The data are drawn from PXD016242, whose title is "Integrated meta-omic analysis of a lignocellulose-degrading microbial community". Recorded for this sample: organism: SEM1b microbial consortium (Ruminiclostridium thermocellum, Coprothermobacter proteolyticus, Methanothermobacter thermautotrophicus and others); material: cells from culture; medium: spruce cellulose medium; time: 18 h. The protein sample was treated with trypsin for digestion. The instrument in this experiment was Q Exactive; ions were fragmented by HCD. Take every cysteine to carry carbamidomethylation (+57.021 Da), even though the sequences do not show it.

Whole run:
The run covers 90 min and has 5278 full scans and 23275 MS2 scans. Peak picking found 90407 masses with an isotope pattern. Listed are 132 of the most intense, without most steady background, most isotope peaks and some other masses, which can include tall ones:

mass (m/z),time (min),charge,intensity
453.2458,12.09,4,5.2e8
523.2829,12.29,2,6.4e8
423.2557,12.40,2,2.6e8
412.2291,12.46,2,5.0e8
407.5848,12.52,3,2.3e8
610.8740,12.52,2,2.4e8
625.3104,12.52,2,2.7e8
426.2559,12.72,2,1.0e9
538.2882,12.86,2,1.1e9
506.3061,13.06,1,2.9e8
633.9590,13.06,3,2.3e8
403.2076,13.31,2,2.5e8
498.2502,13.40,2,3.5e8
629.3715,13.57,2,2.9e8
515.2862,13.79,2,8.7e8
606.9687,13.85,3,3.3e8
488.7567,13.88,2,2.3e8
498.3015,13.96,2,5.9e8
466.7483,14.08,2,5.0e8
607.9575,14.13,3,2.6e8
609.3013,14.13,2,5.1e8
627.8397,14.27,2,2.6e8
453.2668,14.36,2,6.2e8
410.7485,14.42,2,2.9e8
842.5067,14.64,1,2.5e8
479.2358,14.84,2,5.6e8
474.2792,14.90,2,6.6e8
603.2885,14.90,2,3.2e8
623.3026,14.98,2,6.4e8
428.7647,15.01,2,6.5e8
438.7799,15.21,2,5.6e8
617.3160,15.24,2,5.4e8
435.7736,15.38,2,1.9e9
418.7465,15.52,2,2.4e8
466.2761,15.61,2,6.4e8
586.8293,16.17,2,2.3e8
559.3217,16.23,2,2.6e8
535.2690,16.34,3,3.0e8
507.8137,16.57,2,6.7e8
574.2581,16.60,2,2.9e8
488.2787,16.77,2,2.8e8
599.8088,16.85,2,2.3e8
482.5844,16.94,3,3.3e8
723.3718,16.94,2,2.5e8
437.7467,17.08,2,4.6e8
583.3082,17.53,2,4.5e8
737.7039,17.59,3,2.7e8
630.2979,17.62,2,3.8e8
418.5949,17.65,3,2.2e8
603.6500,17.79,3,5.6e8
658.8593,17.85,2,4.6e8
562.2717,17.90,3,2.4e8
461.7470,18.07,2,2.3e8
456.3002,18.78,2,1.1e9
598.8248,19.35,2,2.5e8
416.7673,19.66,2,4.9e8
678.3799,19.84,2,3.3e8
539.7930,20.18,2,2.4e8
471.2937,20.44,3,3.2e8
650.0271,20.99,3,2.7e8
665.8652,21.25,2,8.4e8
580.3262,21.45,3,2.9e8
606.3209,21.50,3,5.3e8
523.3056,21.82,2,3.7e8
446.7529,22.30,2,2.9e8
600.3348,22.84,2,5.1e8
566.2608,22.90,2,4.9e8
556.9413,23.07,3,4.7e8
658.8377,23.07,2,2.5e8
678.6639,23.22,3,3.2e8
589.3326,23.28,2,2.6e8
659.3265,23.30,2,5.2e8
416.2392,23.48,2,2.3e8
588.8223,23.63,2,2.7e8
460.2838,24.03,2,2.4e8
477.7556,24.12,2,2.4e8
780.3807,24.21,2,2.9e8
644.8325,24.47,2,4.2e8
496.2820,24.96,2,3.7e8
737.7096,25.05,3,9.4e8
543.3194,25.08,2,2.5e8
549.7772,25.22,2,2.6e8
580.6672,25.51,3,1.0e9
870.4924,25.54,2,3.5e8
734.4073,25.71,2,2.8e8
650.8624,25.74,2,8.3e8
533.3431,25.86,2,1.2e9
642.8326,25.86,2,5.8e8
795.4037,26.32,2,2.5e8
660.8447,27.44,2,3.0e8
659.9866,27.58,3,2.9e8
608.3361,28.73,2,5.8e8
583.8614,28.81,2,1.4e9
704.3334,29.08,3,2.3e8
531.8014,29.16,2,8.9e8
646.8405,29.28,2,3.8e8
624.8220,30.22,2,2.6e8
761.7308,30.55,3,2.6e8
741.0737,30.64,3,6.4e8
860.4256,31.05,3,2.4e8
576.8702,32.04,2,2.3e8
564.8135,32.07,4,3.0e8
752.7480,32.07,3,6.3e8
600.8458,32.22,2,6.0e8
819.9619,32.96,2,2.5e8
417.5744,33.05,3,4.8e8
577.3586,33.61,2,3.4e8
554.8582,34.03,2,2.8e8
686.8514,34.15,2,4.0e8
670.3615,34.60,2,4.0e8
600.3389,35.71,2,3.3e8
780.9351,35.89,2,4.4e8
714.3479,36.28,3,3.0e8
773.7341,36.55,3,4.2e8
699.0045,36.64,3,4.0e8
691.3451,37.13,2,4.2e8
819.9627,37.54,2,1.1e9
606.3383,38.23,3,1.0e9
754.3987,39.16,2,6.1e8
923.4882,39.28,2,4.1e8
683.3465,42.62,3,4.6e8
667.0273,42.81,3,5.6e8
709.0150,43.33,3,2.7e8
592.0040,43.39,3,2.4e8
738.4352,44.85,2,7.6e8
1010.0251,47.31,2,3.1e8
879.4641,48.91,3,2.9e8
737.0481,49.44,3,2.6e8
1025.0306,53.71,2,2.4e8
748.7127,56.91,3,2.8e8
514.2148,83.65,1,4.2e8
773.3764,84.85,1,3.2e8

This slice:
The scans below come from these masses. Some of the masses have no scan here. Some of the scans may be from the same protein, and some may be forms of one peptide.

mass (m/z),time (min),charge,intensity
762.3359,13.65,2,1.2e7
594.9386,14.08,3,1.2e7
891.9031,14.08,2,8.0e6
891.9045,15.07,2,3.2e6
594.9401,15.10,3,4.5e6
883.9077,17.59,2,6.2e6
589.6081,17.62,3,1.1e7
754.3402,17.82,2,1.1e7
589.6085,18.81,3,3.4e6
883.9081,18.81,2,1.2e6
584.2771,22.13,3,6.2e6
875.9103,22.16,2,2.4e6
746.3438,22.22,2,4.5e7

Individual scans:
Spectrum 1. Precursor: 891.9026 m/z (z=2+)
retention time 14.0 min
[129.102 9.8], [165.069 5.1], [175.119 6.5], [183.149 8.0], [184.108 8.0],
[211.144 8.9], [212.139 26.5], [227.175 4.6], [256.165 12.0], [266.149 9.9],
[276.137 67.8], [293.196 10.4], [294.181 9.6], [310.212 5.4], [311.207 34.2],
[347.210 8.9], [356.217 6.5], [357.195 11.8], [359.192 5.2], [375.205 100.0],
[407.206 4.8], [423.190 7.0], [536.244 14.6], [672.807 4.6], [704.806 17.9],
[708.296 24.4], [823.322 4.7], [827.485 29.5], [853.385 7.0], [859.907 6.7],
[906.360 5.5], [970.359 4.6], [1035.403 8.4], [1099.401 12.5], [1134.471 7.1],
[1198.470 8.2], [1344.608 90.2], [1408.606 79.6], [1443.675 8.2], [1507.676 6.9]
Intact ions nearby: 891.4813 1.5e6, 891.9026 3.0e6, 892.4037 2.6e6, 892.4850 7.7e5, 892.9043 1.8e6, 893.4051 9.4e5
First choice: M(ox)KVPLVEM(ox)DGDEMTR
Probability correct: 99%
Other contenders: none
Source protein: Isocitrate dehydrogenase [NADP] (Cthe_0285, A3DC45, Acetivibrio thermocellus)
Fragment assignments: y1 = 175.119, int(PL-28) = 183.149, int(PL) = 211.144, b2-64 = 212.139, b2 = 276.137, int(VPL) = 310.212, b3-64 = 311.207, a3 = 347.210, b3-18 = 357.195, b3 = 375.205, y3 = 407.206, y4 = 536.244, y12-64^2 = 672.807, y12^2 = 704.806, y6 = 708.296, y7 = 823.322, parent-64^2 = 859.907, y8-64 = 906.360, y8 = 970.359, y9-64 = 1035.403, y9 = 1099.401, y10-64 = 1134.471, y10 = 1198.470, y12-64 = 1344.608, y12 = 1408.606, y13-64 = 1443.675

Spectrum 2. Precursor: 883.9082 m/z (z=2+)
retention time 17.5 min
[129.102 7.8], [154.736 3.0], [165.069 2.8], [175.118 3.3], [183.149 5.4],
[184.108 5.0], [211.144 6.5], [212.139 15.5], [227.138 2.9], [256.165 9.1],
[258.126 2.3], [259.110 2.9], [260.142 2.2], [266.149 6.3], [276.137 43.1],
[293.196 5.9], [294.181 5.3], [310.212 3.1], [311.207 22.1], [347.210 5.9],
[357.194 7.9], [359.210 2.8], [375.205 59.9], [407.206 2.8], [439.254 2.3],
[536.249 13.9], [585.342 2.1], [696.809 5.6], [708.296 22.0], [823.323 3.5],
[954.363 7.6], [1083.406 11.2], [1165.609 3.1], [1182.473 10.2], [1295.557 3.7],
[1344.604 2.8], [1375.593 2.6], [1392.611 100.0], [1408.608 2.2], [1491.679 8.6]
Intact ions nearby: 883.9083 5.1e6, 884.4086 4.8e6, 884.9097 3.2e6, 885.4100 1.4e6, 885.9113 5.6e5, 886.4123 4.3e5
Against scan 1, this peptide measures about 15.99 Da lighter. Recurring here: that scan's b2, b3, y1, y3, y4, y6 and y7. Shifted by that mass, divided by the ion's charge: scan 1's y8 to 954.363, y9 to 1083.406, y10 to 1182.473, y12 to 1392.611, y12^2 to 696.809.
First choice: M(ox)KVPLVEMDGDEMTR
Probability correct: 99%
Other contenders: none
Source protein: Isocitrate dehydrogenase [NADP] (Cthe_0285, A3DC45, Acetivibrio thermocellus)
Fragment assignments: y1 = 175.118, int(PL-28) = 183.149, int(PL) = 211.144, b2-64 = 212.139, b2-18 = 258.126, b2-17 = 259.110, b2 = 276.137, int(VPL) = 310.212, b3-64 = 311.207, a3 = 347.210, b3-18 = 357.194, b3 = 375.205, y3 = 407.206, int(PLVE) = 439.254, y4 = 536.249, b5 = 585.342, y12^2 = 696.809, y6 = 708.296, y7 = 823.323, y8 = 954.363, y9 = 1083.406, y10 = 1182.473, y11 = 1295.557, y12-17 = 1375.593, y12 = 1392.611

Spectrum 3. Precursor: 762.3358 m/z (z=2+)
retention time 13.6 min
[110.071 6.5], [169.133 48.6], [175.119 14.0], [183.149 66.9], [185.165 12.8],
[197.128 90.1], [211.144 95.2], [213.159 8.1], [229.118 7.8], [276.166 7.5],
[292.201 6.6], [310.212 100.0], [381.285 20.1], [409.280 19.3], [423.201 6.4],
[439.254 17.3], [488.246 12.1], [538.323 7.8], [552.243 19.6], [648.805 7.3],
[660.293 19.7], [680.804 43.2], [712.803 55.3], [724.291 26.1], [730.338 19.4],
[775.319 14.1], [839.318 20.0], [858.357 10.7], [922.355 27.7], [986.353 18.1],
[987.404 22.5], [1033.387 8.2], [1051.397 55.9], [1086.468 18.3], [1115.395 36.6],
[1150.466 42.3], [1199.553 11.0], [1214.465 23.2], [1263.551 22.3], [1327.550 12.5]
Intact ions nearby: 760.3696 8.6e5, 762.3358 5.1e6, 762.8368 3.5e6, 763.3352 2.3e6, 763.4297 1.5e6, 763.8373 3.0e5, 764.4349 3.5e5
First choice: VPLVEM(ox)DGDEM(ox)TR
Probability correct: 99%
Other contenders: none
Source protein: Isocitrate dehydrogenase [NADP] (Cthe_0285, A3DC45, Acetivibrio thermocellus)
Fragment assignments: a2 = 169.133, y1 = 175.119, int(PL-28) = 183.149, int(LV-28) = 185.165, b2 = 197.128, int(PL) = 211.144, int(LV) = 213.159, int(VE) = 229.118, y2 = 276.166, b3-18 = 292.201, b3 = 310.212, a4 = 381.285, b4 = 409.280, y3 = 423.201, int(PLVE) = 439.254, y4-64 = 488.246, b5 = 538.323, y4 = 552.243, y6-64 = 660.293, y12-64^2 = 680.804, y12^2 = 712.803, y6 = 724.291, parent-64^2 = 730.338, y7-64 = 775.319, y7 = 839.318, y8-64 = 922.355, y8 = 986.353, y9-64 = 1051.397, y9 = 1115.395, y10-64 = 1150.466, y10 = 1214.465, y11-64 = 1263.551, y11 = 1327.550

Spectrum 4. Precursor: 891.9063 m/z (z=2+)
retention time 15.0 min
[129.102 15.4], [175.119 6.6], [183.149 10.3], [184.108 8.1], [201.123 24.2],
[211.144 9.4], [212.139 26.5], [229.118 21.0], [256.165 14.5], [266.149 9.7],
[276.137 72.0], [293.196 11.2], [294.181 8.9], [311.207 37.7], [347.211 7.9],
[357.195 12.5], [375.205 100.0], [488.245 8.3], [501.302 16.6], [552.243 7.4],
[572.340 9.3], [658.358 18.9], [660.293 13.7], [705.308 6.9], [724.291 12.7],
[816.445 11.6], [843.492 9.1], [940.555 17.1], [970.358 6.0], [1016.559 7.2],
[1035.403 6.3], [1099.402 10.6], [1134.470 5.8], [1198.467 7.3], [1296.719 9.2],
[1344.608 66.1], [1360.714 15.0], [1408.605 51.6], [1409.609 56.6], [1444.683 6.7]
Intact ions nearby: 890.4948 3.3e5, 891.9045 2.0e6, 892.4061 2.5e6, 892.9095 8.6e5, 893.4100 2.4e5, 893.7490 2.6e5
The same precursor as scan 1. A modification may sit on another residue here, which would move the fragments between the two sites. Shared peaks include scan 1's b2, b3, y1, y8, y9, y10 and y12.
First choice: M(ox)KVPLVEMDGDEM(ox)TR
Probability correct: 99%
Other contenders: none
Source protein: Isocitrate dehydrogenase [NADP] (Cthe_0285, A3DC45, Acetivibrio thermocellus)
Fragment assignments: y1 = 175.119, b2-64 = 212.139, b2 = 276.137, b3-64 = 311.207, a3 = 347.211, b3-18 = 357.195, b3 = 375.205, y4-64 = 488.245, y4 = 552.243, y6-64 = 660.293, y6 = 724.291, y8 = 970.358, y9-64 = 1035.403, y9 = 1099.402, y10-64 = 1134.470, y10 = 1198.467, y12-64 = 1344.608, y12 = 1408.605, y12+i = 1409.609

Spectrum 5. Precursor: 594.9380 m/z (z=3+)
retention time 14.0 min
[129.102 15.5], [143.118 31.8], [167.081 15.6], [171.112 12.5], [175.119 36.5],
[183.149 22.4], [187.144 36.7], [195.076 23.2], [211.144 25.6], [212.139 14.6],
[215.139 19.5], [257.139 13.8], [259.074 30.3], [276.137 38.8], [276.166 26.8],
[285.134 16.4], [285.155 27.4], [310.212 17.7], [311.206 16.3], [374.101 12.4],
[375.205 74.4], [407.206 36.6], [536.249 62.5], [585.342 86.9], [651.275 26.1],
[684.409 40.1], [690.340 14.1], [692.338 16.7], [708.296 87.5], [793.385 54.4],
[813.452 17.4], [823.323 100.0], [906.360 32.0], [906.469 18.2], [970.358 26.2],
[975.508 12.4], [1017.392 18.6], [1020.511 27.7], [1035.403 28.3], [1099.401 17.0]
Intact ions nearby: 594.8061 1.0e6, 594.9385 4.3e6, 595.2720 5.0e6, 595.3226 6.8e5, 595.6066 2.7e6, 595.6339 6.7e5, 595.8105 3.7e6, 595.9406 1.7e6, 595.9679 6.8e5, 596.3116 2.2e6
Same neutral mass as scan 1, in a different charge state and at about the same time. The peaks in common include scan 1's b3, y1, y3, y4, y6, y7, y8 and y9.
First choice: M(ox)KVPLVEM(ox)DGDEMTR
Probability correct: 99%
Other contenders: none
Source protein: Isocitrate dehydrogenase [NADP] (Cthe_0285, A3DC45, Acetivibrio thermocellus)
Fragment assignments: y1 = 175.119, int(PL-28) = 183.149, int(PL) = 211.144, b2-64 = 212.139, b2 = 276.137, y2 = 276.166, int(VPL) = 310.212, b3-64 = 311.206, b3 = 375.205, y3 = 407.206, y4 = 536.249, b5 = 585.342, y5 = 651.275, b6 = 684.409, y6 = 708.296, b7 = 813.452, y7 = 823.323, y8-64 = 906.360, y8 = 970.358, y9-64 = 1035.403, y9 = 1099.401

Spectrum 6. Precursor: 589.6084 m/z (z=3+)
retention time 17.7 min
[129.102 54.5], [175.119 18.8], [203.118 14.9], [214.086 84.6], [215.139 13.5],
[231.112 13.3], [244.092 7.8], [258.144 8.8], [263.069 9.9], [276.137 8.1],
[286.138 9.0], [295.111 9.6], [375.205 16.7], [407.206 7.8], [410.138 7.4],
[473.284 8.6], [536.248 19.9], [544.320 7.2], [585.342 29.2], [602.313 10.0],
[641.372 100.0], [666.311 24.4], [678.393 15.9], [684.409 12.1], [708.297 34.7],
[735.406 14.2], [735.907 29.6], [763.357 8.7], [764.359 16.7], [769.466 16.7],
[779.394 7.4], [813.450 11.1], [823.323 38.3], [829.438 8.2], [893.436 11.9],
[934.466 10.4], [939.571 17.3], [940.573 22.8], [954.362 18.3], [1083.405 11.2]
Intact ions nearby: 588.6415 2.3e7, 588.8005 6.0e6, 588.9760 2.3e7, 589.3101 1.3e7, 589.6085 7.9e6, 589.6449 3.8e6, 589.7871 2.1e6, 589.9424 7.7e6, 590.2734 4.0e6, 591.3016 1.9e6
Same neutral mass as scan 2, in a different charge state and at about the same time. Shared peaks include that scan's b5, y1, y3, y4, y6, y7, y8 and y9.
First choice: M(ox)KVPLVEMDGDEMTR
Probability correct: 99%
Other contenders: none
Source protein: Isocitrate dehydrogenase [NADP] (Cthe_0285, A3DC45, Acetivibrio thermocellus)
Fragment assignments: y1 = 175.119, b2 = 276.137, b3 = 375.205, y3 = 407.206, y4 = 536.248, b5 = 585.342, b6 = 684.409, y6 = 708.297, b7 = 813.450, y7 = 823.323, y8 = 954.362, y9 = 1083.405
Likely also present: FM(ox)DAGSSLGLKPAGLGAR (3+), giving b2 = 295.111, b3 = 410.138, y5 = 473.284, y6 = 544.320, y7 = 641.372, y8 = 769.466, y10 = 939.571

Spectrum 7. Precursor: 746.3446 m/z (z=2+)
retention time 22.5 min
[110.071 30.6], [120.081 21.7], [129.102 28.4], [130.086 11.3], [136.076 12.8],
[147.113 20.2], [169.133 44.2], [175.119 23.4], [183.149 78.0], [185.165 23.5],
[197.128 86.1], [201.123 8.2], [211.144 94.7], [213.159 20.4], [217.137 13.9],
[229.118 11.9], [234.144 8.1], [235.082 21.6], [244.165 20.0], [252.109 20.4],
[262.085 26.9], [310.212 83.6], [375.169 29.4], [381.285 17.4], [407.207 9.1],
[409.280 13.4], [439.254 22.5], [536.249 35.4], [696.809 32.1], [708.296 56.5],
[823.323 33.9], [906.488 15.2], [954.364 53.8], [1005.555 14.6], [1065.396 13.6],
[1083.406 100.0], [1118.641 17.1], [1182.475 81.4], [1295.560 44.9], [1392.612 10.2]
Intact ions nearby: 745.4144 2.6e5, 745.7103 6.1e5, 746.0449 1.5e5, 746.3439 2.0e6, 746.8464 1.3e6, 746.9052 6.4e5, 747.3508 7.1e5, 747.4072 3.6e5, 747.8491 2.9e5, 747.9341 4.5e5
Relative to scan 3, the neutral mass is about 31.98 Da lighter. Recurring here: that scan's b2, b3, b4 and y1. Moved by the same mass, divided by the ion's charge: scan 3's y8 to 954.364, y9 to 1083.406, y10 to 1182.475, y11 to 1295.560, y12^2 to 696.809.
First choice: VPLVEMDGDEMTR
Probability correct: 99%
Other contenders: none
Source protein: Isocitrate dehydrogenase [NADP] (Cthe_0285, A3DC45, Acetivibrio thermocellus)
Fragment assignments: a2 = 169.133, y1 = 175.119, int(PL-28) = 183.149, int(LV-28) = 185.165, b2 = 197.128, int(VE-28) = 201.123, int(PL) = 211.144, int(LV) = 213.159, int(VE) = 229.118, b3 = 310.212, a4 = 381.285, y3 = 407.207, b4 = 409.280, int(PLVE) = 439.254, y4 = 536.249, y12^2 = 696.809, y6 = 708.296, y7 = 823.323, y8 = 954.364, y9-18 = 1065.396, y9 = 1083.406, y10 = 1182.475, y11 = 1295.560, y12 = 1392.612

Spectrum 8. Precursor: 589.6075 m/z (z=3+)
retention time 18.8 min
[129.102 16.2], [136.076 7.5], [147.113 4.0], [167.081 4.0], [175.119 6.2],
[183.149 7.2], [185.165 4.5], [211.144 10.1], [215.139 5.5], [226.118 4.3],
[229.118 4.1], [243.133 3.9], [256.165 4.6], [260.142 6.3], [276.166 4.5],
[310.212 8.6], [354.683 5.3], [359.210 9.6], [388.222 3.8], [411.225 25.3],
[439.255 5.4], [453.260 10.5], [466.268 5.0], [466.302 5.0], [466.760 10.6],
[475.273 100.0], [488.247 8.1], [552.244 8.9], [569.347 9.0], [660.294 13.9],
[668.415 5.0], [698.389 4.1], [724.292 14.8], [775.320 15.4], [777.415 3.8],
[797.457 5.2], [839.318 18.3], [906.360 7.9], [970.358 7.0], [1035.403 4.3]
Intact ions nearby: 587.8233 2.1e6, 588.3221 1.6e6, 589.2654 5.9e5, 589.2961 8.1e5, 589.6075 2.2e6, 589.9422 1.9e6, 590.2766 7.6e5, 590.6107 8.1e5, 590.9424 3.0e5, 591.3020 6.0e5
Compared with scan 1, this peptide measures about 15.99 Da lighter. Shared peaks include that scan's y1 and y8. Moved by the same mass: scan 1's b2 to 260.142, b3 to 359.210.
First choice: MKVPLVEMDGDEM(ox)TR
Probability correct: 99%
Other contenders: none
Source protein: Isocitrate dehydrogenase [NADP] (Cthe_0285, A3DC45, Acetivibrio thermocellus)
Fragment assignments: y1 = 175.119, b2 = 260.142, y2 = 276.166, int(VPL) = 310.212, b3 = 359.210, int(PLVE) = 439.255, y4-64 = 488.247, y4 = 552.244, b5 = 569.347, y6-64 = 660.294, b6 = 668.415, y6 = 724.292, y7-64 = 775.320, b7 = 797.457, y7 = 839.318, y8-64 = 906.360, y8 = 970.358, y9-64 = 1035.403

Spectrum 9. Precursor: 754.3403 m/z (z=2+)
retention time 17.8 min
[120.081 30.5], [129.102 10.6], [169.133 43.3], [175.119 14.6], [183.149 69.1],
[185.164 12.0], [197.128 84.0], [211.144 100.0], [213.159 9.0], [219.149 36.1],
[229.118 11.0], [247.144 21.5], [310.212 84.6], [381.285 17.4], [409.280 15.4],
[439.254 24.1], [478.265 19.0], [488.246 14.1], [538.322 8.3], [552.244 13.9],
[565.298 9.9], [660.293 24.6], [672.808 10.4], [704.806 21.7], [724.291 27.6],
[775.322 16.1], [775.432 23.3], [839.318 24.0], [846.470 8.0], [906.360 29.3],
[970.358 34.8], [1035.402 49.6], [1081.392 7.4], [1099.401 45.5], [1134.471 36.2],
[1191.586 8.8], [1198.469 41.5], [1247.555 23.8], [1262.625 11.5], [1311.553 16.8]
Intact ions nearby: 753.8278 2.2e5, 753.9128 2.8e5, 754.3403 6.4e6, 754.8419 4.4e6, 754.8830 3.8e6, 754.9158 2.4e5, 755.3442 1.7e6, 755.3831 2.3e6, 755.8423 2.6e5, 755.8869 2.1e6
Relative to scan 3, this peptide measures about 15.99 Da lighter. Shared peaks include that scan's b2, b3, b4, b5, y1, y4, y6 and y7. Moved by the same mass, divided by the ion's charge: scan 3's y8 to 970.358, y9 to 1099.401, y10 to 1198.469, y11 to 1311.553, y12^2 to 704.806.
First choice: VPLVEMDGDEM(ox)TR
Probability correct: 99%
Other contenders: none
Source protein: Isocitrate dehydrogenase [NADP] (Cthe_0285, A3DC45, Acetivibrio thermocellus)
Fragment assignments: a2 = 169.133, y1 = 175.119, int(PL-28) = 183.149, int(LV-28) = 185.164, b2 = 197.128, int(PL) = 211.144, int(LV) = 213.159, int(VE) = 229.118, b3 = 310.212, a4 = 381.285, b4 = 409.280, int(PLVE) = 439.254, y4-64 = 488.246, b5 = 538.322, y4 = 552.244, y6-64 = 660.293, y12-64^2 = 672.808, y12^2 = 704.806, y6 = 724.291, y7-64 = 775.322, y7 = 839.318, y8-64 = 906.360, y8 = 970.358, y9-64 = 1035.402, y9-18 = 1081.392, y9 = 1099.401, y10-64 = 1134.471, y10 = 1198.469, y11-64 = 1247.555, y11 = 1311.553

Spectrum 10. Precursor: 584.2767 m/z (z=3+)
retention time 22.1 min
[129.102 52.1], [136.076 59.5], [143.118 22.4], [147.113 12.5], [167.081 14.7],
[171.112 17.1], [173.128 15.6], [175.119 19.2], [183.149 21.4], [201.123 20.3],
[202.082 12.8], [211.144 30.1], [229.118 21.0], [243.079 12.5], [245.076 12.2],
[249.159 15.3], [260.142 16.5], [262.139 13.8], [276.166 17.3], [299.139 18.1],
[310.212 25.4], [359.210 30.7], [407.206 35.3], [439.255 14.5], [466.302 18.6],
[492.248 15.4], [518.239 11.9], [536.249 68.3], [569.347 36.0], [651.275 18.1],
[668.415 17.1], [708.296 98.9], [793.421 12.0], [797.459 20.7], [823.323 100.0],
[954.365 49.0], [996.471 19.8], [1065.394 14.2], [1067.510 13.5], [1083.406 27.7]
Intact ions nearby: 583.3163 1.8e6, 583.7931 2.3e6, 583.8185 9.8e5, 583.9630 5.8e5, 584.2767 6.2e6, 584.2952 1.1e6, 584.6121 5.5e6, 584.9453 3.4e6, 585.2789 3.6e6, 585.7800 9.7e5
Relative to scan 8, the neutral mass is about 15.99 Da lighter. Recurring here: scan 8's b2, b3, b5, b6, b7, y1 and y2. Moved by the same mass: scan 8's y4 to 536.249, y6 to 708.296, y7 to 823.323, y8 to 954.365.
First choice: MKVPLVEMDGDEMTR
Probability correct: 99%
Other contenders: none
Source protein: Isocitrate dehydrogenase [NADP] (Cthe_0285, A3DC45, Acetivibrio thermocellus)
Fragment assignments: y1 = 175.119, int(PL-28) = 183.149, int(VE-28) = 201.123, int(PL) = 211.144, int(VE) = 229.118, int(DE) = 245.076, b2 = 260.142, y2 = 276.166, int(VPL) = 310.212, b3 = 359.210, y3 = 407.206, int(PLVE) = 439.255, y4-18 = 518.239, y4 = 536.249, b5 = 569.347, y5 = 651.275, b6 = 668.415, y6 = 708.296, b7 = 797.459, y7 = 823.323, y8 = 954.365, y9-18 = 1065.394, y9 = 1083.406

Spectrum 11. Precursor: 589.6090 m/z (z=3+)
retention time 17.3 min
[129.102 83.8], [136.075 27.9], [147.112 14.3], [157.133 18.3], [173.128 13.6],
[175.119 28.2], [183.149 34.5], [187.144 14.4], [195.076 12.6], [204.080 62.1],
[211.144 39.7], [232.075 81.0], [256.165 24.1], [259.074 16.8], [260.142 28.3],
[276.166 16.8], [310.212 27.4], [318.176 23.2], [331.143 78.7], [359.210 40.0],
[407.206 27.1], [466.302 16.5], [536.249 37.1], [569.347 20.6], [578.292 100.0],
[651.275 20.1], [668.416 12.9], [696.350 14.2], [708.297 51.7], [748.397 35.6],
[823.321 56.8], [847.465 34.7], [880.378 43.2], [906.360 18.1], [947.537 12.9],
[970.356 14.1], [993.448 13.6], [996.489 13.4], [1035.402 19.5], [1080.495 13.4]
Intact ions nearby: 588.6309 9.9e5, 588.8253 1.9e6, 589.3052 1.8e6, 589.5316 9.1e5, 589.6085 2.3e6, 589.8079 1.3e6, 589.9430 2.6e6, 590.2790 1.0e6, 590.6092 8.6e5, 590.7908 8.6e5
Same precursor as scan 6 and at about the same time. A modification may sit on another residue here, which would move the fragments between the two sites. Recurring here: scan 6's y1, y3, y4, y6 and y7.
First choice: MKVPLVEM(ox)DGDEMTR
Probability correct: 99%
Other contenders: none
Source protein: Isocitrate dehydrogenase [NADP] (Cthe_0285, A3DC45, Acetivibrio thermocellus)
Fragment assignments: y1 = 175.119, b2 = 260.142, y2 = 276.166, int(VPL) = 310.212, b3 = 359.210, y3 = 407.206, y4 = 536.249, b5 = 569.347, y5 = 651.275, b6 = 668.416, y6 = 708.297, y7 = 823.321, y8-64 = 906.360, y8 = 970.356, y9-64 = 1035.402

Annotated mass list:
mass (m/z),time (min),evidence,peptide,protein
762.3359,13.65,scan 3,VPLVEM(ox)DGDEM(ox)TR,Isocitrate dehydrogenase [NADP] (A3DC45)
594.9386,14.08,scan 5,M(ox)KVPLVEM(ox)DGDEMTR,Isocitrate dehydrogenase [NADP] (A3DC45)
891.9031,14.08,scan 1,M(ox)KVPLVEM(ox)DGDEMTR,Isocitrate dehydrogenase [NADP] (A3DC45)
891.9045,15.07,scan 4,M(ox)KVPLVEMDGDEM(ox)TR,Isocitrate dehydrogenase [NADP] (A3DC45)
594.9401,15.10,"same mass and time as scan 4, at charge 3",M(ox)KVPLVEMDGDEM(ox)TR,Isocitrate dehydrogenase [NADP] (A3DC45)
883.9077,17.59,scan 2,M(ox)KVPLVEMDGDEMTR,Isocitrate dehydrogenase [NADP] (A3DC45)
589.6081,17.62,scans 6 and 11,M(ox)KVPLVEMDGDEMTR,Isocitrate dehydrogenase [NADP] (A3DC45)
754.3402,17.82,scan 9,VPLVEMDGDEM(ox)TR,Isocitrate dehydrogenase [NADP] (A3DC45)
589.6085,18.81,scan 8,MKVPLVEMDGDEM(ox)TR,Isocitrate dehydrogenase [NADP] (A3DC45)
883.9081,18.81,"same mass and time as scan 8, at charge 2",MKVPLVEMDGDEM(ox)TR,Isocitrate dehydrogenase [NADP] (A3DC45)
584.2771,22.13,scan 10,MKVPLVEMDGDEMTR,Isocitrate dehydrogenase [NADP] (A3DC45)
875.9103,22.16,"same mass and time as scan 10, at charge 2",MKVPLVEMDGDEMTR,Isocitrate dehydrogenase [NADP] (A3DC45)
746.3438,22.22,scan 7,VPLVEMDGDEMTR,Isocitrate dehydrogenase [NADP] (A3DC45)

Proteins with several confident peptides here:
- Scans 1, 2, 3, 4, 5, 6, 7, 8, 9, 10 and 11: 2 peptides of Isocitrate dehydrogenase [NADP] (Cthe_0285, A3DC45, Acetivibrio thermocellus). These scans cover residues 6-20 of its 402 residues.